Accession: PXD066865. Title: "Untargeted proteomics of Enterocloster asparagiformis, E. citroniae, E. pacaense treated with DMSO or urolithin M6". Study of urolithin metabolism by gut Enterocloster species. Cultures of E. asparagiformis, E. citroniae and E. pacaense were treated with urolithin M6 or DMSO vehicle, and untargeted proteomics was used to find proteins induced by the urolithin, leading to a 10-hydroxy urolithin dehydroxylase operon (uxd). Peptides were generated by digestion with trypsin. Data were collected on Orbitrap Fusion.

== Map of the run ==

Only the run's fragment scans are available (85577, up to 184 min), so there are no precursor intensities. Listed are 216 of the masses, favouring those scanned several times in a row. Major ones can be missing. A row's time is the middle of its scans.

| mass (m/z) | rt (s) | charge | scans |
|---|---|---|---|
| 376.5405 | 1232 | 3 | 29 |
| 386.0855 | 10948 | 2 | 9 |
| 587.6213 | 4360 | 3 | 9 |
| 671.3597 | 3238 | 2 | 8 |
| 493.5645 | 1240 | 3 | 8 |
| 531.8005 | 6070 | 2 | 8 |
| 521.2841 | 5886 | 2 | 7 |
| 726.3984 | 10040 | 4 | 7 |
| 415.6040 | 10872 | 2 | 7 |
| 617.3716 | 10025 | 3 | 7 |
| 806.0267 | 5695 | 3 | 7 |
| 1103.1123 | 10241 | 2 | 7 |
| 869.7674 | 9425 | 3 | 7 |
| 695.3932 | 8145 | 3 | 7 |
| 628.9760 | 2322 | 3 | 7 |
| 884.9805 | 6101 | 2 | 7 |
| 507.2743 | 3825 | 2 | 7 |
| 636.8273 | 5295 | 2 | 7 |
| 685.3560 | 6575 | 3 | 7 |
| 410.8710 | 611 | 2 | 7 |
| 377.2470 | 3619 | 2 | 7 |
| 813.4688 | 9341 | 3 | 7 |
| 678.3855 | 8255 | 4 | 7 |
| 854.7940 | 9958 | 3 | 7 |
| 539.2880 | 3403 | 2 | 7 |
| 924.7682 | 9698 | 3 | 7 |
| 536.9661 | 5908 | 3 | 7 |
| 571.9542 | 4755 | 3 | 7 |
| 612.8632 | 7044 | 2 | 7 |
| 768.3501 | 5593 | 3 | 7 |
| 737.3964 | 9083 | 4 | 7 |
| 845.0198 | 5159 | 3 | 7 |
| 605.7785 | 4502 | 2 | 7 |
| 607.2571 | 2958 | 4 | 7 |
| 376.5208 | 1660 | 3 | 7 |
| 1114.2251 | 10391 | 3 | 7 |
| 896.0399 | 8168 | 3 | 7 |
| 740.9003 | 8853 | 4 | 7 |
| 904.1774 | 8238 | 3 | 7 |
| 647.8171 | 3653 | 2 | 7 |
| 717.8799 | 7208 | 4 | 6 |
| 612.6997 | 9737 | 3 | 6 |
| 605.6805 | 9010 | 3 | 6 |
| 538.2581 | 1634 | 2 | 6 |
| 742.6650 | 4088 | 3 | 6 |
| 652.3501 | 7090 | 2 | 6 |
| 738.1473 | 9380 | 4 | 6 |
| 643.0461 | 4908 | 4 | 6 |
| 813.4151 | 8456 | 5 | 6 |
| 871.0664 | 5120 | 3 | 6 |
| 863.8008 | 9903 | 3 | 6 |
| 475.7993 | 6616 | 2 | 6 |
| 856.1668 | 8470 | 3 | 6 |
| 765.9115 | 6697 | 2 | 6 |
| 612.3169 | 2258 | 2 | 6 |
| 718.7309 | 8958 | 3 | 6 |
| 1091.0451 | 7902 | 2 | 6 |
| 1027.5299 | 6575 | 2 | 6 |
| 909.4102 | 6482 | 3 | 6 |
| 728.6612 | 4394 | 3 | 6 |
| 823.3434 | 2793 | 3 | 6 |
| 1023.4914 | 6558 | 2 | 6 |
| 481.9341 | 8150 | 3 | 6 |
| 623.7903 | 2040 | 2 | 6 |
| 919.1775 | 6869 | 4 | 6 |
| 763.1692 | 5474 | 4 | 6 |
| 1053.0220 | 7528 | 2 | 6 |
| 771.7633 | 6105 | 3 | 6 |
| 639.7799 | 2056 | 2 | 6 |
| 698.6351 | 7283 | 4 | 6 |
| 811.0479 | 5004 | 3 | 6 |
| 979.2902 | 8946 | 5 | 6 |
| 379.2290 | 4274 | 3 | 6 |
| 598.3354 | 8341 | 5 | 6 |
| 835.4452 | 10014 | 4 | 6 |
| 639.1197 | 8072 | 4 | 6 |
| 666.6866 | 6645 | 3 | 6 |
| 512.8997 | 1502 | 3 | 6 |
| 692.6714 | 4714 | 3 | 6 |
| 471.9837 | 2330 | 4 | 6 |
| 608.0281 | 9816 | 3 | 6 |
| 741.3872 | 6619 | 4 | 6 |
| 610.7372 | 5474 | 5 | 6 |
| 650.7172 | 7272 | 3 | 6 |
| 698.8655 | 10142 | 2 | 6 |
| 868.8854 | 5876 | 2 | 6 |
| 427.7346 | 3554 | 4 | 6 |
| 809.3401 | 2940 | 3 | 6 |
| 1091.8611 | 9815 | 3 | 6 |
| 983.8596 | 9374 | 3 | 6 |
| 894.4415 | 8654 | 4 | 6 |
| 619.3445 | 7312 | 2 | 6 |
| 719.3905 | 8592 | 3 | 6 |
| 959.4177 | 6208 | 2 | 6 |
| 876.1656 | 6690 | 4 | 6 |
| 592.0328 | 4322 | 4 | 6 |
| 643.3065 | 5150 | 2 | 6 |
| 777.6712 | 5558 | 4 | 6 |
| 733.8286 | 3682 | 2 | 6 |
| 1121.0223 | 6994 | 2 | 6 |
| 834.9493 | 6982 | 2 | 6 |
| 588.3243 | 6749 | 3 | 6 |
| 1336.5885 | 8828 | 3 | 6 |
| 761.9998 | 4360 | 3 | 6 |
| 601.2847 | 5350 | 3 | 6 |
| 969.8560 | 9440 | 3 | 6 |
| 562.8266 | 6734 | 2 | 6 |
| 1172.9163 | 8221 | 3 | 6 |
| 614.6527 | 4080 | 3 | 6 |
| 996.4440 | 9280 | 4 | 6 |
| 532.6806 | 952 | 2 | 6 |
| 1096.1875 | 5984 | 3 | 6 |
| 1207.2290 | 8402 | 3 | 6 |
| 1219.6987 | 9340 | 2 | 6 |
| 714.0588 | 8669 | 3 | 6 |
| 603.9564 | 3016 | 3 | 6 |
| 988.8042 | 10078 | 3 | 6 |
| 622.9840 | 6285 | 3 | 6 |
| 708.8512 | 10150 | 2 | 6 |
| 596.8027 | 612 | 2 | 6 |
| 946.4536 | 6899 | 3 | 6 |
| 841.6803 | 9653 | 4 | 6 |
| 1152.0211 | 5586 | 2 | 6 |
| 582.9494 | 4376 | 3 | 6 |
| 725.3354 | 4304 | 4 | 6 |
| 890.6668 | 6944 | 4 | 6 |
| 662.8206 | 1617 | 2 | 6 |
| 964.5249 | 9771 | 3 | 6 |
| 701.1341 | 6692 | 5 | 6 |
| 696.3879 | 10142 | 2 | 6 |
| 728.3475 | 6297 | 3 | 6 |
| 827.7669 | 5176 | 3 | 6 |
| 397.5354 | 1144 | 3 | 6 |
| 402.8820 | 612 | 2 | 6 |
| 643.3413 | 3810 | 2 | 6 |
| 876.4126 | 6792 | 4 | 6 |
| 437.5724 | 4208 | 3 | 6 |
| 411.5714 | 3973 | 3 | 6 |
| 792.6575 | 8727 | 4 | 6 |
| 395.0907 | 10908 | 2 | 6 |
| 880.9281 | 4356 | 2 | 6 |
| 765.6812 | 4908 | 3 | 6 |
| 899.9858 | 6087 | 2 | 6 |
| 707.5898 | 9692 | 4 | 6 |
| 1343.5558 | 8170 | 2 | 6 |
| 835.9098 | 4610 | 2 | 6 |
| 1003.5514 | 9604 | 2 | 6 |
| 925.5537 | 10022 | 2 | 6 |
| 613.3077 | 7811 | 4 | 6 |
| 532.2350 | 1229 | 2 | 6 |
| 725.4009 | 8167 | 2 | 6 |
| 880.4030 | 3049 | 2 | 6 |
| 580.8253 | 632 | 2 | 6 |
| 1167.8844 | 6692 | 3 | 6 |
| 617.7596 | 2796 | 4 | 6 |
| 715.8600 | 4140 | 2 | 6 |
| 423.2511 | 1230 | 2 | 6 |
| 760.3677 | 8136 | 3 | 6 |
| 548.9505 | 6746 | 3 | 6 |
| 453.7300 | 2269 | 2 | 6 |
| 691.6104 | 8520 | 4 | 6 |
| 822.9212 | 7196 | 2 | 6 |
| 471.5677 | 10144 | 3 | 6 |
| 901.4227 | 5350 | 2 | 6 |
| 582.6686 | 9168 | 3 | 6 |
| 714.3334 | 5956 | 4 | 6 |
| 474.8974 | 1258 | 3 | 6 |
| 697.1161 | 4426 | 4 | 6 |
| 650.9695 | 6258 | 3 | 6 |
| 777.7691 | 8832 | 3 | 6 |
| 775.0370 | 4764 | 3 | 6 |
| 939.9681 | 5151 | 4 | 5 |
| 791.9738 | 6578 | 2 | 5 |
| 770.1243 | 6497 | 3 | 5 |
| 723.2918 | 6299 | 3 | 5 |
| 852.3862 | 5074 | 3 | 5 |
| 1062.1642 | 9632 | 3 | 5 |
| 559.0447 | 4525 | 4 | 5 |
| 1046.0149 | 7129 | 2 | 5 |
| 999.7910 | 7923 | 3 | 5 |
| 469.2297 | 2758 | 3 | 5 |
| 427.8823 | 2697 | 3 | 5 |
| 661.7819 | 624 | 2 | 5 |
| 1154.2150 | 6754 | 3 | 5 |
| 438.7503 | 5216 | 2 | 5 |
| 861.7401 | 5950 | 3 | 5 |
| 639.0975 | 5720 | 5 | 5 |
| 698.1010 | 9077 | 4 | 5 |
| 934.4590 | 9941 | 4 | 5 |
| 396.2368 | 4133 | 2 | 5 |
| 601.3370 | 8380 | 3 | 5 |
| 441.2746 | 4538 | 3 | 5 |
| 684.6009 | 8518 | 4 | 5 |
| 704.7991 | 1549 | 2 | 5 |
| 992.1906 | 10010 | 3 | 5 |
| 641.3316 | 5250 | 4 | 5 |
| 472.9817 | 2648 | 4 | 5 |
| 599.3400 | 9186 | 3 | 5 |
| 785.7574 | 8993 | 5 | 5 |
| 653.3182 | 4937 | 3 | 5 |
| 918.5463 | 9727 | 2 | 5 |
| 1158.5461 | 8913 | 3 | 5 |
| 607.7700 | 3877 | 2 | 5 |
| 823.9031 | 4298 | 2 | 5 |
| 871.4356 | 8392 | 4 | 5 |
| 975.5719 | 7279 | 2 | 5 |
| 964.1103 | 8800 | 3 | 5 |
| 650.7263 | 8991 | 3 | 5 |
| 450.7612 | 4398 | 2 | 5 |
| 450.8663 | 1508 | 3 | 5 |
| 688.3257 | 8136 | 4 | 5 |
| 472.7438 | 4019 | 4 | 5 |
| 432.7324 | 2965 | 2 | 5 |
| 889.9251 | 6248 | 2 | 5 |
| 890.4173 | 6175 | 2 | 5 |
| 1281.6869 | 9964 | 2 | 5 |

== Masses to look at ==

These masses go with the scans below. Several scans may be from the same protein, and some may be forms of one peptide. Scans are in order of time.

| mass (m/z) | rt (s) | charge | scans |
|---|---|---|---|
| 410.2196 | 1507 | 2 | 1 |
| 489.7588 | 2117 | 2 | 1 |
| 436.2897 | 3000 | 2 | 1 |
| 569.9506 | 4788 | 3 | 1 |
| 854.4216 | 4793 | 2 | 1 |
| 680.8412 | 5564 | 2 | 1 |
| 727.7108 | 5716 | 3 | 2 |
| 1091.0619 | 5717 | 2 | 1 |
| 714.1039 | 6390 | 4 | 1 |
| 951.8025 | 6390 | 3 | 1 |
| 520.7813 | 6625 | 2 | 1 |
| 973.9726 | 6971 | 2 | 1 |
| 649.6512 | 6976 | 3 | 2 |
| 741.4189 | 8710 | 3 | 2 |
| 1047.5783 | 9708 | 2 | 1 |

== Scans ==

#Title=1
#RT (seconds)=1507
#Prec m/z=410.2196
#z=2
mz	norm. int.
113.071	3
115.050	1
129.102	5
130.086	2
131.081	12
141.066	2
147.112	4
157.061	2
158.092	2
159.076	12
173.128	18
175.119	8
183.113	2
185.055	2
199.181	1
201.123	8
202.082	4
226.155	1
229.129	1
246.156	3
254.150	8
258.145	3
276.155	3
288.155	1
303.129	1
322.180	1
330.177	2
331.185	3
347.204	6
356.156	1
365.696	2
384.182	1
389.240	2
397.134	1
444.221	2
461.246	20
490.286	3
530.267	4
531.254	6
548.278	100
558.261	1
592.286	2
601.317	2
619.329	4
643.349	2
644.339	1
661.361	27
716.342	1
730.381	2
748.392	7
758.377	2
Peak labels:
mz,ion
175.119,y1
246.156,y2
347.204,y3
461.246,y4
548.278,y5
661.361,y6
331.185,y6(2+)
748.392,y7
159.076,b2
158.092,y1-NH3
229.129,y2-NH3
330.177,y3-NH3
444.221,y4-NH3
530.267,y5-H2O
531.254,y5-NH3
643.349,y6-H2O
644.339,y6-NH3
322.180,y6-H2O(2+)
730.381,y7-H2O
365.696,y7-H2O(2+)
141.066,b2-H2O
254.150,b3-H2O
131.081,a2
173.128,internal-SI-CO
183.113,internal-SI-H2O
201.123,internal-SI
202.082,internal-SN
288.155,internal-SIS
303.129,internal-SNT
Possible peptides: {"ASISNTAR": "99%"}

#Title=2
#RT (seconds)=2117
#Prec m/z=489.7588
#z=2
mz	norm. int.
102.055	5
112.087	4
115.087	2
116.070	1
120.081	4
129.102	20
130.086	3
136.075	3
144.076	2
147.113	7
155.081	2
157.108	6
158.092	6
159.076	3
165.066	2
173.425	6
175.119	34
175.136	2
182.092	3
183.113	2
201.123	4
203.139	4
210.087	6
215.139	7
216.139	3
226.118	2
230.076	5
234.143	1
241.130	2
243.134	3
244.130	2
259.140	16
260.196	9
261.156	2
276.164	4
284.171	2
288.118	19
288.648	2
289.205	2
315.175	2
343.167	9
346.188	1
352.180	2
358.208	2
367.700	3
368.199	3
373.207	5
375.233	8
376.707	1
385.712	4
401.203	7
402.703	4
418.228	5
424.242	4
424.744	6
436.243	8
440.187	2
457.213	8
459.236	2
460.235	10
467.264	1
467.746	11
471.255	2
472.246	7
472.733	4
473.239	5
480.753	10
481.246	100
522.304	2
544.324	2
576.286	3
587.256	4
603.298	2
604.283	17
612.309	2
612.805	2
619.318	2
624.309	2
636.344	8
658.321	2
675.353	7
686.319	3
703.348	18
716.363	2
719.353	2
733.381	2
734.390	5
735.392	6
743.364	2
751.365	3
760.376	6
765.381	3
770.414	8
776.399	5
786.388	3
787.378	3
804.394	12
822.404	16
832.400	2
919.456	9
Peak labels:
mz,ion
175.119,y1
276.164,y2
375.233,y3
522.304,y4
636.344,y5
765.381,y6
822.404,y7
343.167,b3
457.213,b4
604.283,b5
703.348,b6
352.180,b6(2+)
804.394,b7
402.703,b7(2+)
157.108,y1-H2O
158.092,y1-NH3
259.140,y2-NH3
358.208,y3-NH3
619.318,y5-NH3
440.187,b4-NH3
587.256,b5-NH3
686.319,b6-NH3
786.388,b7-H2O
787.378,b7-NH3
315.175,a3
576.286,a5
675.353,a6
776.399,a7
480.753,precursor-H2O(2+)
481.246,precursor-NH3(2+)
183.113,internal-VT-H2O
201.123,internal-VT
102.055,immonium E
112.087,immonium R-NH3
120.081,immonium F
Possible peptides: {"RGENFVTR": "99%"}

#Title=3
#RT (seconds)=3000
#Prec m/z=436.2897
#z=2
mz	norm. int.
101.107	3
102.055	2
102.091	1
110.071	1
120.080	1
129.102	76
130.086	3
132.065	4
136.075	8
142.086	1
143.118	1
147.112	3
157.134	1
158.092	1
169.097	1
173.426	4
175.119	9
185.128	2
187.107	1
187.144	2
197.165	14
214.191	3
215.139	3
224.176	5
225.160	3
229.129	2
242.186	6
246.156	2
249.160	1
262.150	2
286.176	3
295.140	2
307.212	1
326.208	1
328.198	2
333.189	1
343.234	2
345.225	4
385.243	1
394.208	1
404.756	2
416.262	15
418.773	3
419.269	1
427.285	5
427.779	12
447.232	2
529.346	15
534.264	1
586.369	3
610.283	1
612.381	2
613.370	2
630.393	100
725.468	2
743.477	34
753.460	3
Peak labels:
mz,ion
175.119,y1
246.156,y2
345.225,y3
416.262,y4
529.346,y5
630.393,y6
743.477,y7
242.186,b2
343.234,b3
158.092,y1-NH3
229.129,y2-NH3
328.198,y3-NH3
612.381,y6-H2O
613.370,y6-NH3
725.468,y7-H2O
224.176,b2-H2O
225.160,b2-NH3
326.208,b3-NH3
101.107,a1
214.191,a2
427.285,precursor-H2O(2+)
427.779,precursor-NH3(2+)
157.134,internal-LA-CO
185.128,internal-LA
187.144,internal-IT-CO
215.139,internal-IT
286.176,internal-TLA
385.243,internal-TLAV
Possible peptides: {"KITLAVAR": "99%"}

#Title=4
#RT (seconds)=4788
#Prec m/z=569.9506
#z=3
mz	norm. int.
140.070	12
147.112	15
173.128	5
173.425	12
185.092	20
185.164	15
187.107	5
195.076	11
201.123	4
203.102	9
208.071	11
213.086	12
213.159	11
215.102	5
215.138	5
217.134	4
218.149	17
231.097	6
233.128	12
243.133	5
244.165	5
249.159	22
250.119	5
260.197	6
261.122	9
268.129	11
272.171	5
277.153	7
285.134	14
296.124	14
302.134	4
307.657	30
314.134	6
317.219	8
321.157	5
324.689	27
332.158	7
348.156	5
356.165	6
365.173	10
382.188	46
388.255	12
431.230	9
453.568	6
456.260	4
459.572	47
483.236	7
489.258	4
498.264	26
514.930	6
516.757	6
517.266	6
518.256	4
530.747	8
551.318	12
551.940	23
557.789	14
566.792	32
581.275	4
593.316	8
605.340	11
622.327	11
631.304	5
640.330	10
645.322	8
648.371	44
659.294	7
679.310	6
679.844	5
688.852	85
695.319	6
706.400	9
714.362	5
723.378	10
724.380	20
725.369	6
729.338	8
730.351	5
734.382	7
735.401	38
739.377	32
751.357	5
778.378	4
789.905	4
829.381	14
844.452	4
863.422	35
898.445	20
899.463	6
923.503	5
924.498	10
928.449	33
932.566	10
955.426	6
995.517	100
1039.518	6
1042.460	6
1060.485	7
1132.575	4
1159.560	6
Peak labels:
mz,ion
147.112,y1
218.149,y2
317.219,y3
388.255,y4
551.318,y5
648.371,y6
324.689,y6(2+)
735.401,y7
995.517,y9
498.264,y9(2+)
1132.575,y10
566.792,y10(2+)
640.330,y11(2+)
688.852,y12(2+)
459.572,y12(3+)
739.377,y13(2+)
789.905,y14(2+)
231.097,b2
201.123,y2-NH3
489.258,y9-H2O(2+)
557.789,y10-H2O(2+)
679.844,y12-H2O(2+)
213.086,b2-H2O
314.134,b3-H2O
695.319,b6-H2O
955.426,b8-H2O
1042.460,b9-H2O
203.102,a2
185.092,internal-SP
233.128,internal-PY-CO
261.122,internal-PY
285.134,internal-FH
332.158,internal-PYA
348.156,internal-PYS
382.188,internal-PFH
431.230,internal-PYAV
483.236,internal-TPFH
679.310,internal-PYSPYA
729.338,internal-PFHPYS
Possible peptides: {"ETTPFHPYSPYAVAK": "99%"}

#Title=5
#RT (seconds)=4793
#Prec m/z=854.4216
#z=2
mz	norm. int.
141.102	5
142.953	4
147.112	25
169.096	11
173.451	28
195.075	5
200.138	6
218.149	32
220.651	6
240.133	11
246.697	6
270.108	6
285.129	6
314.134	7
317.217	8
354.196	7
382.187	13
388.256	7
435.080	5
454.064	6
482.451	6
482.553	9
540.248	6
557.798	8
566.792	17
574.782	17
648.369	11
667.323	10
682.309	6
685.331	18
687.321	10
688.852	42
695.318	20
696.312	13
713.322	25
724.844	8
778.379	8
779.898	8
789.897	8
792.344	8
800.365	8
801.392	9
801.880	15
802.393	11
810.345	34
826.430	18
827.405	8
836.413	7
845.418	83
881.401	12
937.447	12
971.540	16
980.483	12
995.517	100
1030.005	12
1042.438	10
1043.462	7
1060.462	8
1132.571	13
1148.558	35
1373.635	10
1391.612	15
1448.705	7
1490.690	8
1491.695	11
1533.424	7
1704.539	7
The same neutral mass as scan 4, in a different charge state and at about the same time. Recurring here: scan 4's y3, y4, y6, y9, y10, y10(2+), y12(2+) and y14(2+).
Peak labels:
mz,ion
147.112,y1
218.149,y2
317.217,y3
388.256,y4
648.369,y6
995.517,y9
1132.571,y10
566.792,y10(2+)
688.852,y12(2+)
789.897,y14(2+)
713.322,b6
1060.462,b9
1391.612,b12
696.312,b12(2+)
1490.690,b13
200.138,y2-H2O
314.134,b3-H2O
695.318,b6-H2O
685.331,a6
845.418,precursor-H2O(2+)
382.187,internal-PFH
1491.695,b13 13C
Possible peptides: {"ETTPFHPYSPYAVAK": "99%"}

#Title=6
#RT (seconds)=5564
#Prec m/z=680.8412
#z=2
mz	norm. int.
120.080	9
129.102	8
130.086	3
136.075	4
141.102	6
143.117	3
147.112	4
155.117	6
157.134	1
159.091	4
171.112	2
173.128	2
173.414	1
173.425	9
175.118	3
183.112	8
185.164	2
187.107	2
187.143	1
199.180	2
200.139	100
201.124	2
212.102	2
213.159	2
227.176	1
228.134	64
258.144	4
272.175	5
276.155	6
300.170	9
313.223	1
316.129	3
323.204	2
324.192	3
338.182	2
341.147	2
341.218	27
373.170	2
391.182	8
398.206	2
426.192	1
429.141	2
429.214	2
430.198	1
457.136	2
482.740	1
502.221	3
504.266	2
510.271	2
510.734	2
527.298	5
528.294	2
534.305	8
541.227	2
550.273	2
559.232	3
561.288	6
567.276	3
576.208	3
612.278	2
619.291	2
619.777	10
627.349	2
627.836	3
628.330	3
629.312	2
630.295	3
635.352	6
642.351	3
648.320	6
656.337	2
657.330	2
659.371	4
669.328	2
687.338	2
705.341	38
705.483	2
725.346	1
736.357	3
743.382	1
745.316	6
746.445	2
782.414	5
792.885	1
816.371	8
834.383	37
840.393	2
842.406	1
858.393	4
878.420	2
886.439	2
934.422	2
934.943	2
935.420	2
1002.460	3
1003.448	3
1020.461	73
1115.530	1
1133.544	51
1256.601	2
Peak labels:
mz,ion
147.112,y1
276.155,y2
391.182,y3
504.266,y4
561.288,y5
648.320,y6
705.341,y7
834.383,y8
1020.461,y9
510.734,y9(2+)
1133.544,y10
567.276,y10(2+)
228.134,b2
341.218,b3
527.298,b4
656.337,b5
129.102,y1-H2O
130.086,y1-NH3
258.144,y2-H2O
373.170,y3-H2O
816.371,y8-H2O
1002.460,y9-H2O
502.221,y9-NH3(2+)
1115.530,y10-H2O
323.204,b3-H2O
324.192,b3-NH3
510.271,b4-NH3
840.393,b8-NH3
200.139,a2
313.223,a3
143.117,internal-GI-CO
171.112,internal-GI
199.180,internal-II-CO
227.176,internal-II
272.175,internal-IW-CO
300.170,internal-IW
316.129,internal-WE
429.214,internal-IWE
159.091,immonium W
Possible peptides: {"NIIWEGSGIDEK": "99%"}

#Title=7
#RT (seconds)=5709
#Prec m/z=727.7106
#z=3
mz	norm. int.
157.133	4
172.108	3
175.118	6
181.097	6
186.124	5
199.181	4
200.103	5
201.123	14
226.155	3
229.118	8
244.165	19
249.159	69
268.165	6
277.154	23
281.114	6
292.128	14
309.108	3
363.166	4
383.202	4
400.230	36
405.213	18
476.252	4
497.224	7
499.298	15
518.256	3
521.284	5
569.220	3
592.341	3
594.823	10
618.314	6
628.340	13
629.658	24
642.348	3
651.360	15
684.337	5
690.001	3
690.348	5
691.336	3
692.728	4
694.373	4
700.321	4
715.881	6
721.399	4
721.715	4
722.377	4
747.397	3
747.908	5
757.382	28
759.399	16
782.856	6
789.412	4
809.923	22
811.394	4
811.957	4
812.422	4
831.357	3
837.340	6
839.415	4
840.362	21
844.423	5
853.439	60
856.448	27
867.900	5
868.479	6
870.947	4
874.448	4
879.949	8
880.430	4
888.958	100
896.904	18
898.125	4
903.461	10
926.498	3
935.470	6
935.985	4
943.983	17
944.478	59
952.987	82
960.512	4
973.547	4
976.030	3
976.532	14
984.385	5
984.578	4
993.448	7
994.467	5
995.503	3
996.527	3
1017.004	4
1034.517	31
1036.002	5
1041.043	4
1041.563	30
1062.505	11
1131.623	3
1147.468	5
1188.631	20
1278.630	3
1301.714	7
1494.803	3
Peak labels:
mz,ion
175.118,y1
400.230,y3
499.298,y4
628.340,y5
757.382,y6
856.448,y7
1041.563,y9
521.284,y9(2+)
1188.631,y10
594.823,y10(2+)
1301.714,y11
651.360,y11(2+)
715.881,y12(2+)
759.399,y13(2+)
809.923,y14(2+)
853.439,y15(2+)
888.958,y16(2+)
952.987,y17(2+)
1034.517,y18(2+)
277.154,b2
405.213,b3
476.252,b4
383.202,y3-NH3
839.415,y7-NH3
879.949,y16-H2O(2+)
943.983,y17-H2O(2+)
944.478,y17-NH3(2+)
995.503,b18-NH3(2+)
249.159,a2
172.108,internal-QA-CO
186.124,internal-GK
200.103,internal-QA
201.123,internal-VE-CO
229.118,internal-VE
292.128,internal-YQ
363.166,internal-YQA
Possible peptides: {"IYQASTSELFGKVEEVPQR": "99%"}

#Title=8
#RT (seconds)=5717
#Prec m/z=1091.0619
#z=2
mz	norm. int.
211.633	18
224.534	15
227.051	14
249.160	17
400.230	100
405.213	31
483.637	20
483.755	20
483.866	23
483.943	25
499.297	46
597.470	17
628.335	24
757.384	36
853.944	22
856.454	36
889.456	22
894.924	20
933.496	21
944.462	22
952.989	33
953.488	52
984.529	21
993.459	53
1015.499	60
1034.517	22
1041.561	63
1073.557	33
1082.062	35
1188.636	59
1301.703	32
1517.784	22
The same neutral mass as scan 7, at another charge and at about the same time. Recurring here: that scan's y5, y6, y7, y9, y10, y11, y17(2+) and y18(2+).
Peak labels:
mz,ion
400.230,y3
499.297,y4
628.335,y5
757.384,y6
856.454,y7
984.529,y8
1041.561,y9
1188.636,y10
1301.703,y11
1517.784,y13
952.989,y17(2+)
1034.517,y18(2+)
405.213,b3
944.462,y17-NH3(2+)
249.160,a2
1082.062,precursor-H2O(2+)
953.488,y17(2+) 13C
Possible peptides: {"IYQASTSELFGKVEEVPQR": "99%"}

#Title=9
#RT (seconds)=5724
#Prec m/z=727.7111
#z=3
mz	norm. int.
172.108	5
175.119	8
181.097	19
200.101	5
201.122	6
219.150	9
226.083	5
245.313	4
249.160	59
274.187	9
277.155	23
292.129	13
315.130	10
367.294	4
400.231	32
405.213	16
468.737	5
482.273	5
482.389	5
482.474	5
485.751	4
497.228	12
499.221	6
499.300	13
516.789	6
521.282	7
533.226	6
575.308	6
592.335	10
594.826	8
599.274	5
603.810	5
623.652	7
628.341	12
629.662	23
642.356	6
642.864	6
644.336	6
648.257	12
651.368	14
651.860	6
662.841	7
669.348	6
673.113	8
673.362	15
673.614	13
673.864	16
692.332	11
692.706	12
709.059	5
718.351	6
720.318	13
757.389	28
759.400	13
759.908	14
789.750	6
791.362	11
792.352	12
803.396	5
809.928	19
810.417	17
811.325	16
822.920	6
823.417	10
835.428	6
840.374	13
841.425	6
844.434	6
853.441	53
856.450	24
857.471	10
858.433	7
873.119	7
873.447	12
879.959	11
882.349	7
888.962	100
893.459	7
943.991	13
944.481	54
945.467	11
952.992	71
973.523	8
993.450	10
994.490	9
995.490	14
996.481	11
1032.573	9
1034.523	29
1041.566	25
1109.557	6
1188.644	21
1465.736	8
Same precursor as scan 7 and at about the same time. The peaks in common include that scan's y10(2+), y11(2+), y13(2+), y14(2+), y15(2+), y16(2+), y17(2+) and y18(2+).
Peak labels:
mz,ion
175.119,y1
400.231,y3
499.300,y4
628.341,y5
757.389,y6
856.450,y7
1041.566,y9
521.282,y9(2+)
1188.644,y10
594.826,y10(2+)
651.368,y11(2+)
759.400,y13(2+)
809.928,y14(2+)
853.441,y15(2+)
888.962,y16(2+)
952.992,y17(2+)
1034.523,y18(2+)
277.155,b2
405.213,b3
482.273,y4-NH3
642.356,y11-H2O(2+)
844.434,y15-H2O(2+)
879.959,y16-H2O(2+)
943.991,y17-H2O(2+)
944.481,y17-NH3(2+)
995.490,b18-NH3(2+)
249.160,a2
292.129,internal-YQ
642.864,y11-H2O(2+) 13C
759.908,y13(2+) 13C
Possible peptides: {"IYQASTSELFGKVEEVPQR": "99%"}

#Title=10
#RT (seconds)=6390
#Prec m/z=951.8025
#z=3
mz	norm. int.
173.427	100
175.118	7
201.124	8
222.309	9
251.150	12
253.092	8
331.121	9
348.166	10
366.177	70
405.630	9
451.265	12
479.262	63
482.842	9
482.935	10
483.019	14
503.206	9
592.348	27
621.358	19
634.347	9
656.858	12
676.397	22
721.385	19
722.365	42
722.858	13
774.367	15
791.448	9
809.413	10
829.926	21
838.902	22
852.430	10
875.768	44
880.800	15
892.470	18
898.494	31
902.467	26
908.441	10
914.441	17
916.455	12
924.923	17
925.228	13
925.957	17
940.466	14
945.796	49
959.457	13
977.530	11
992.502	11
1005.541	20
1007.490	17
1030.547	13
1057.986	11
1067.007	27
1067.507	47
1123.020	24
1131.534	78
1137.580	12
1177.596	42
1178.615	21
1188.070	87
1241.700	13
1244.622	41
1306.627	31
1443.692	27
Peak labels:
mz,ion
175.118,y1
676.397,y6
892.470,y8
1005.541,y9
1177.596,y11
1306.627,y12
1443.692,y13
722.365,y13(2+)
959.457,y17(2+)
1067.007,y19(2+)
1131.534,y20(2+)
1188.070,y21(2+)
1244.622,y22(2+)
875.768,y23(3+)
366.177,b3
479.262,b4
592.348,b5
721.385,b6
774.367,b13(2+)
838.902,b14(2+)
924.923,b16(2+)
1057.986,y19-H2O(2+)
1123.020,y20-NH3(2+)
348.166,b3-H2O
201.124,a2
451.265,a4
945.796,precursor-H2O(3+)
251.150,internal-HL
253.092,internal-DH
1067.507,y19(2+) 13C
Possible peptides: {"IDHLIESQC[+58.0055]VTLHEGDLTDTSSLIR": "90%"}

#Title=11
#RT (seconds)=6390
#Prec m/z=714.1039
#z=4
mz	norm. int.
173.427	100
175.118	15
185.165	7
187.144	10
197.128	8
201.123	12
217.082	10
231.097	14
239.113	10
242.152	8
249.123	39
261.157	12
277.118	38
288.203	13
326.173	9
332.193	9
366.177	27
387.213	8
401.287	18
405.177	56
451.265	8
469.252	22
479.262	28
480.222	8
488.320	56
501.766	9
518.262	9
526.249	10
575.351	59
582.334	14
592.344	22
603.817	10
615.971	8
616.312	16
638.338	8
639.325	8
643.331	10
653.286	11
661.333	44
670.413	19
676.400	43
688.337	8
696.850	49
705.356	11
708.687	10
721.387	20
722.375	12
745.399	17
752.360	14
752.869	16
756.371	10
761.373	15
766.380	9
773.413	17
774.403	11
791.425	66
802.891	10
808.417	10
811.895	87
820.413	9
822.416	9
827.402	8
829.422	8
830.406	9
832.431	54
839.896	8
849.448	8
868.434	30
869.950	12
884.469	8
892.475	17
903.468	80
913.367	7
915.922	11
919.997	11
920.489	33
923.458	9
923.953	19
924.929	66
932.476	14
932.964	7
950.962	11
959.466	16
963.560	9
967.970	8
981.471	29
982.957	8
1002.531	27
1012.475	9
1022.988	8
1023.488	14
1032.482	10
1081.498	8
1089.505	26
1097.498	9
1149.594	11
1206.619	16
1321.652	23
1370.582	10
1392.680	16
Same neutral mass as scan 10, at another charge and at about the same time. The peaks in common include scan 10's b4, b5, b6, b16(2+), y1, y6, y8 and y17(2+).
Peak labels:
mz,ion
175.118,y1
288.203,y2
401.287,y3
488.320,y4
575.351,y5
676.400,y6
791.425,y7
892.475,y8
829.422,y15(2+)
959.466,y17(2+)
1023.488,y18(2+)
366.177,b3
479.262,b4
592.344,b5
721.387,b6
808.417,b7
1097.498,b9
924.929,b16(2+)
981.471,b17(2+)
688.337,b18(3+)
1089.505,b19(2+)
773.413,y7-H2O
774.403,y7-NH3
387.213,y7-H2O(2+)
820.413,y15-H2O(2+)
869.950,y16-H2O(2+)
1392.680,b12-H2O
696.850,b12-H2O(2+)
915.922,b16-H2O(2+)
1022.988,b18-H2O(2+)
201.123,a2
451.265,a4
Possible peptides: {"IDHLIESQC[+58.0055]VTLHEGDLTDTSSLIR": "90%"}

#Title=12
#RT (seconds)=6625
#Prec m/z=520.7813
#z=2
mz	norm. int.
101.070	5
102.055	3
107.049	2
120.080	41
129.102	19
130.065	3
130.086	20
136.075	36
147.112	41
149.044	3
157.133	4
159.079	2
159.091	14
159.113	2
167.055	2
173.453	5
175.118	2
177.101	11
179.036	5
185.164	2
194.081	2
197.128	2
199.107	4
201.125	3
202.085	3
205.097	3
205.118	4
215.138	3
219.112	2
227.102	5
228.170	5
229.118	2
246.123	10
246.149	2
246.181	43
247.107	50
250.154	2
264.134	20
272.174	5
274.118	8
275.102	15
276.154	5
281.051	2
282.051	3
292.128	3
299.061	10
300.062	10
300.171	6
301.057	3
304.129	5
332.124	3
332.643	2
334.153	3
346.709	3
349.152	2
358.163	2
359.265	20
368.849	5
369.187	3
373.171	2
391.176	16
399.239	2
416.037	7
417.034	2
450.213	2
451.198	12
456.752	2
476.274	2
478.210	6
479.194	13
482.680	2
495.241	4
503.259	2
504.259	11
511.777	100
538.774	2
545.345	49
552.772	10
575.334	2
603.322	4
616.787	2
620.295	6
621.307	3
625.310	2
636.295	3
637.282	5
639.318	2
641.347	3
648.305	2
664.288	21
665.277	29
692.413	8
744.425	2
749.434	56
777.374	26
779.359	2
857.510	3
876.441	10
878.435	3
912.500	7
Peak labels:
mz,ion
147.112,y1
246.181,y2
359.265,y3
545.345,y4
692.413,y5
346.709,y5(2+)
749.434,y6
912.500,y7
456.752,y7(2+)
292.128,b2
349.152,b3
129.102,y1-H2O
130.086,y1-NH3
228.170,y2-H2O
274.118,b2-H2O
275.102,b2-NH3
332.124,b3-NH3
478.210,b4-H2O
479.194,b4-NH3
664.288,b5-H2O
665.277,b5-NH3
777.374,b6-H2O
876.441,b7-H2O
101.070,a1
264.134,a2
511.777,precursor-H2O(2+)
177.101,internal-GF-CO
205.097,internal-GF
272.174,internal-WI-CO
300.171,internal-WI
334.153,internal-FW
391.176,internal-GFW
399.239,internal-WIV
504.259,internal-GFWI
120.080,immonium F
136.075,immonium Y
159.091,immonium W
Possible peptides: {"QYGFWIVK": "99%"}

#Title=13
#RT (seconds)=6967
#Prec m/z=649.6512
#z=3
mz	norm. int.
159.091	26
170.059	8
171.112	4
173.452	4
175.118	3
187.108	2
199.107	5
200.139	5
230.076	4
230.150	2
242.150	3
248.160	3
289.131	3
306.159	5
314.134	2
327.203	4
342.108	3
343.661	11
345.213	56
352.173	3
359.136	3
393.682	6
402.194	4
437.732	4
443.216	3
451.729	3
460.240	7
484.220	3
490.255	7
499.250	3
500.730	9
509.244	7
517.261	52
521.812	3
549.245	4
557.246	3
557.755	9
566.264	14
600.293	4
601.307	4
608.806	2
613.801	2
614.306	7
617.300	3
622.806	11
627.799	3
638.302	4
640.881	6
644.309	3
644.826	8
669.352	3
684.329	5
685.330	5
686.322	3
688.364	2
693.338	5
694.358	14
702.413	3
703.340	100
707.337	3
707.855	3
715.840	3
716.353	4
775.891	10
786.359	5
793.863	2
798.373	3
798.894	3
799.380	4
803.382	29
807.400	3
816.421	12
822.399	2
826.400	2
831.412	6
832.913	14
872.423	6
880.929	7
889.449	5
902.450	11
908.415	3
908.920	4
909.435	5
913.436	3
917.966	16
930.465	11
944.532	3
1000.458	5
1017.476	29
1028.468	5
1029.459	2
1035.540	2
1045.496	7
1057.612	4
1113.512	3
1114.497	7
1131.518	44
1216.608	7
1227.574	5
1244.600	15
Peak labels:
mz,ion
248.160,y2
345.213,y3
460.240,y4
517.261,y5
703.340,y6
352.173,y6(2+)
816.421,y7
930.465,y8
1045.496,y9
807.400,y14(2+)
880.929,y15(2+)
490.255,b3
803.382,b6
402.194,b6(2+)
902.450,b7
451.729,b7(2+)
1017.476,b8
509.244,b8(2+)
1131.518,b9
566.264,b9(2+)
1244.600,b10
622.806,b10(2+)
715.840,b11(2+)
230.150,y2-H2O
327.203,y3-H2O
443.216,y4-NH3
499.250,y5-H2O
685.330,y6-H2O
343.661,y6-NH3(2+)
913.436,y8-NH3
1028.468,y9-NH3
872.423,y15-NH3(2+)
786.359,b6-NH3
393.682,b6-NH3(2+)
1000.458,b8-NH3
500.730,b8-NH3(2+)
1113.512,b9-H2O
1114.497,b9-NH3
557.755,b9-NH3(2+)
1227.574,b10-NH3
613.801,b10-H2O(2+)
707.337,b11-NH3(2+)
306.159,a2
1216.608,a10
171.112,internal-PT-CO
199.107,internal-PT
230.076,internal-DN
314.134,internal-PTD
359.136,internal-WGD
159.091,immonium W
Possible peptides: {"WFRPTDVDNLWGDPTK": "99%"}

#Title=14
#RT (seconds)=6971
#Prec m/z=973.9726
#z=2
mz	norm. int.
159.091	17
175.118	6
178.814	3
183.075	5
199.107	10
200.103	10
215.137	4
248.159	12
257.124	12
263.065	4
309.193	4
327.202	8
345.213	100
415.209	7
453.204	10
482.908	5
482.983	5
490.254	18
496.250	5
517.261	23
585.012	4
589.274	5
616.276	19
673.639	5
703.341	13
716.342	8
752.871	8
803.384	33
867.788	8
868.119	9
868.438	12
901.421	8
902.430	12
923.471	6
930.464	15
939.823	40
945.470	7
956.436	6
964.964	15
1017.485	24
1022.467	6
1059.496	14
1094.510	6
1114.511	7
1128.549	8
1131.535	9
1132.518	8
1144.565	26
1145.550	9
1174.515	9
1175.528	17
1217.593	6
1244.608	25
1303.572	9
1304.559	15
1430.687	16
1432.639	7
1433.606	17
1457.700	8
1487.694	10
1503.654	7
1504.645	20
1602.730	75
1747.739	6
The same neutral mass as scan 13, in a different charge state and at about the same time. The peaks in common include that scan's b8, b9, b10, y2, y3, y5, y6 and y8.
Peak labels:
mz,ion
248.159,y2
345.213,y3
517.261,y5
703.341,y6
930.464,y8
1144.565,y10
1457.700,y13
490.254,b3
803.384,b6
1017.485,b8
1131.535,b9
1244.608,b10
1430.687,b11
1487.694,b12
1602.730,b13
327.202,y3-H2O
1114.511,b9-NH3
964.964,precursor-H2O(2+)
199.107,internal-PT
159.091,immonium W
Possible peptides: {"WFRPTDVDNLWGDPTK": "99%"}

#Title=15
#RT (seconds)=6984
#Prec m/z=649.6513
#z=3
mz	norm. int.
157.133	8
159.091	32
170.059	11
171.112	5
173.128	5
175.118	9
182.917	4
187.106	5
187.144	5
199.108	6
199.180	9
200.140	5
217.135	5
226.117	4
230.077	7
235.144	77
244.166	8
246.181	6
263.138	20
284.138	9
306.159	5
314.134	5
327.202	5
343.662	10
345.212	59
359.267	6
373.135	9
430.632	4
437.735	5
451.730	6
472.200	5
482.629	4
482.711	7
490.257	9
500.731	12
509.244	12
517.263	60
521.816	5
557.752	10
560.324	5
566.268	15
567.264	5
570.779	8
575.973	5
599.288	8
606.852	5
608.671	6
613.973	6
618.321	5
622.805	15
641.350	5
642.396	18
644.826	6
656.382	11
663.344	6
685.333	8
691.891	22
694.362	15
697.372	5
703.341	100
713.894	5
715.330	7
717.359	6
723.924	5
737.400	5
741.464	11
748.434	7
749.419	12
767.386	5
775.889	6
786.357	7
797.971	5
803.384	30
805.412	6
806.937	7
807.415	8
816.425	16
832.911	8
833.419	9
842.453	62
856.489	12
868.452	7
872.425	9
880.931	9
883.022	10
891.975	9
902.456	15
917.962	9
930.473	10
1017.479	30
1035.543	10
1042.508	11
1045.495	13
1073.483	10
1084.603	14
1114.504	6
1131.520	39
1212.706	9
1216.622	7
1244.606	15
The same precursor as scan 13 and at about the same time. Recurring here: that scan's b10(2+), y3, y5, y6, y7, y8, y9 and y15(2+).
Peak labels:
mz,ion
345.212,y3
517.263,y5
703.341,y6
816.425,y7
930.473,y8
1045.495,y9
880.931,y15(2+)
490.257,b3
803.384,b6
902.456,b7
451.730,b7(2+)
1017.479,b8
509.244,b8(2+)
1131.520,b9
566.268,b9(2+)
1244.606,b10
622.805,b10(2+)
327.202,y3-H2O
685.333,y6-H2O
343.662,y6-NH3(2+)
872.425,y15-NH3(2+)
786.357,b6-NH3
500.731,b8-NH3(2+)
1114.504,b9-NH3
557.752,b9-NH3(2+)
306.159,a2
171.112,internal-PT-CO
199.108,internal-PT
230.077,internal-DN
314.134,internal-PTD
159.091,immonium W
Possible peptides: {"WFRPTDVDNLWGDPTK": "99%"}
Likely co-fragmented peptide: YVADADVKDIDVPWIVK/3 at m/z 649.35, with y2 246.181, b2 263.138, y3 359.267, y5 642.396, y6 741.464, y7 856.489, y9 1084.603, y10 1212.706

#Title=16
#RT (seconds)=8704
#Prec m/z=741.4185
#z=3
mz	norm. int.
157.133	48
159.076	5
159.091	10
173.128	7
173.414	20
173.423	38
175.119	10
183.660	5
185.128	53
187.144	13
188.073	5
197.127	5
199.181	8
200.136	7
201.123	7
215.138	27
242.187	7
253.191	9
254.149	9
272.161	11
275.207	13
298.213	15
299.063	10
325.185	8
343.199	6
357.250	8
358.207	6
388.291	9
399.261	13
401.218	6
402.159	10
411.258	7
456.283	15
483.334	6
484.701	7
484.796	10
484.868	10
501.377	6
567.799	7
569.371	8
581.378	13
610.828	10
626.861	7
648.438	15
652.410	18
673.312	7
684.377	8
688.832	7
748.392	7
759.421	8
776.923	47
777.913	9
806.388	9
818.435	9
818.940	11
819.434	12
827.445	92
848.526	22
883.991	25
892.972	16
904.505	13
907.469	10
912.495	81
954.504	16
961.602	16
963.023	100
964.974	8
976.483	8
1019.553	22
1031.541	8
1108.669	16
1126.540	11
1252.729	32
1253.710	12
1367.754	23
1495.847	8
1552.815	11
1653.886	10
Peak labels:
mz,ion
275.207,y2
388.291,y3
501.377,y4
648.438,y5
848.526,y7
961.602,y8
1108.669,y9
1252.729,y11
626.861,y11(2+)
1367.754,y12
684.377,y12(2+)
1552.815,y14
776.923,y14(2+)
1653.886,y15
827.445,y15(2+)
883.991,y16(2+)
912.495,y17(2+)
963.023,y18(2+)
1019.553,y19(2+)
185.128,b2
298.213,b3
399.261,b4
456.283,b5
569.371,b6
818.435,y15-H2O(2+)
818.940,y15-NH3(2+)
954.504,y18-NH3(2+)
652.410,b7-H2O
157.133,a2
159.076,internal-TG
187.144,internal-IT-CO
197.127,internal-IT-H2O
215.138,internal-IT
242.187,internal-LK
254.149,internal-ITG-H2O
272.161,internal-ITG
402.159,internal-TGQD
819.434,y15-NH3(2+) 13C
Possible peptides: {"ALITGITGQDGSFLAEFLLKK": "99%"}

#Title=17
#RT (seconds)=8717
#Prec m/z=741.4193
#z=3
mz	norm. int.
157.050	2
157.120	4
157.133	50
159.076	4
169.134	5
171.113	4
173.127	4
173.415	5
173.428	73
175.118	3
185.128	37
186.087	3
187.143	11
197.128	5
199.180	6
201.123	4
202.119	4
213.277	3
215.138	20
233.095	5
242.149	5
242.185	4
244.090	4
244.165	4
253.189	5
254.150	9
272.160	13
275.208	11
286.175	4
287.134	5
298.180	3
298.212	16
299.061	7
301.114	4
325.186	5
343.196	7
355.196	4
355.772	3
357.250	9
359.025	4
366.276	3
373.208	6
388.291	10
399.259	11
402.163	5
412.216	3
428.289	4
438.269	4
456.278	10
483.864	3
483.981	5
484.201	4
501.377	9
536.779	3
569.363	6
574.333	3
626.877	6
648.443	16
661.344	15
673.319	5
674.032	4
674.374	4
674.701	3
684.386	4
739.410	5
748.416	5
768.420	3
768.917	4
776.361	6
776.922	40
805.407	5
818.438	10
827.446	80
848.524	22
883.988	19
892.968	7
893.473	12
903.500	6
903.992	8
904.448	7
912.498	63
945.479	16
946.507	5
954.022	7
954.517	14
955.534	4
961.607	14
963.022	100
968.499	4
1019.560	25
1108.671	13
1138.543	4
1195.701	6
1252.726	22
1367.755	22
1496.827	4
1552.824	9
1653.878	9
Same precursor as scan 16 and at about the same time. Shared peaks include that scan's y14, y14(2+), y15, y15(2+), y16(2+), y17(2+), y18(2+) and y19(2+).
Peak labels:
mz,ion
275.208,y2
388.291,y3
501.377,y4
648.443,y5
848.524,y7
961.607,y8
1108.671,y9
1195.701,y10
1252.726,y11
1367.755,y12
684.386,y12(2+)
748.416,y13(2+)
1552.824,y14
776.922,y14(2+)
1653.878,y15
827.446,y15(2+)
883.988,y16(2+)
912.498,y17(2+)
963.022,y18(2+)
1019.560,y19(2+)
185.128,b2
298.212,b3
399.259,b4
456.278,b5
569.363,b6
739.410,y13-H2O(2+)
818.438,y15-H2O(2+)
903.500,y17-H2O(2+)
903.992,y17-NH3(2+)
954.022,y18-H2O(2+)
954.517,y18-NH3(2+)
438.269,b5-H2O
157.133,a2
428.289,a5
159.076,internal-TG
171.113,internal-GI
186.087,internal-GQ
187.143,internal-IT-CO
197.128,internal-IT-H2O
215.138,internal-IT
242.185,internal-LK
244.090,internal-QD
254.150,internal-ITG-H2O
272.160,internal-ITG
287.134,internal-TGQ
301.114,internal-GQD
373.208,internal-TGIT
402.163,internal-TGQD
Possible peptides: {"ALITGITGQDGSFLAEFLLKK": "99%"}

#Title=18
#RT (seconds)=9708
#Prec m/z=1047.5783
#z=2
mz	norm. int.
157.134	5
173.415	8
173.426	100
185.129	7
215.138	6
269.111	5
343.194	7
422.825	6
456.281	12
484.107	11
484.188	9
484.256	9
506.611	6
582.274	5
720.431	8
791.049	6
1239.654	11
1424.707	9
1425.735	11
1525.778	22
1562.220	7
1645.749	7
Compared with scan 16, the neutral mass is about 128.09 Da lighter. Recurring here: that scan's b2 and b5. Moved by the same mass: that scan's y7 to 720.431 (y6 here), y12 to 1239.654 (y11 here), y15 to 1525.778 (y14 here).
Peak labels:
mz,ion
720.431,y6
1239.654,y11
1525.778,y14
185.129,b2
456.281,b5
157.134,a2
Possible peptides: {"ALITGITGQDGSFLAEFLLK": "90%"}

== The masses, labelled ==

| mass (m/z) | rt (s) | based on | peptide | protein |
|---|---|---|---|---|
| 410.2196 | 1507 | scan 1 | ASISNTAR | gmd |
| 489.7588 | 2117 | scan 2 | RGENFVTR | gmd |
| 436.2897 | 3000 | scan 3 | KITLAVAR | gmd |
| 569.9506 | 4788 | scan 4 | ETTPFHPYSPYAVAK | gmd |
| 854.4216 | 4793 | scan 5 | ETTPFHPYSPYAVAK | gmd |
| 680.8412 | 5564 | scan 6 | NIIWEGSGIDEK | gmd |
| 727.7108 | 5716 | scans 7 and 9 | IYQASTSELFGKVEEVPQR | gmd |
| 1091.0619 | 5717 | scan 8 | IYQASTSELFGKVEEVPQR | gmd |
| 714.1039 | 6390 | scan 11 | IDHLIESQC[+58.0055]VTLHEGDLTDTSSLIR | gmd |
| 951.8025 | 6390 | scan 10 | IDHLIESQC[+58.0055]VTLHEGDLTDTSSLIR | gmd |
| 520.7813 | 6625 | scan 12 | QYGFWIVK | gmd |
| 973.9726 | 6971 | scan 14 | WFRPTDVDNLWGDPTK | gmd |
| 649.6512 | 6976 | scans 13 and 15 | WFRPTDVDNLWGDPTK | gmd |
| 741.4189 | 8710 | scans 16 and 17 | ALITGITGQDGSFLAEFLLKK | gmd |
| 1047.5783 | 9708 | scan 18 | ALITGITGQDGSFLAEFLLK | gmd |

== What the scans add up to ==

- Scans 1, 2, 3, 4, 5, 6, 7, 8, 9, 10, 11, 12, 13, 14, 15, 16, 17 and 18: 11 peptides of GDP-mannose 4,6-dehydratase (gmd, C0CVQ5, [Clostridium] asparagiforme). These scans cover residues 4-24, 35-67, 122-163, 186-201, 267-278 and 295-310 of its 346 residues.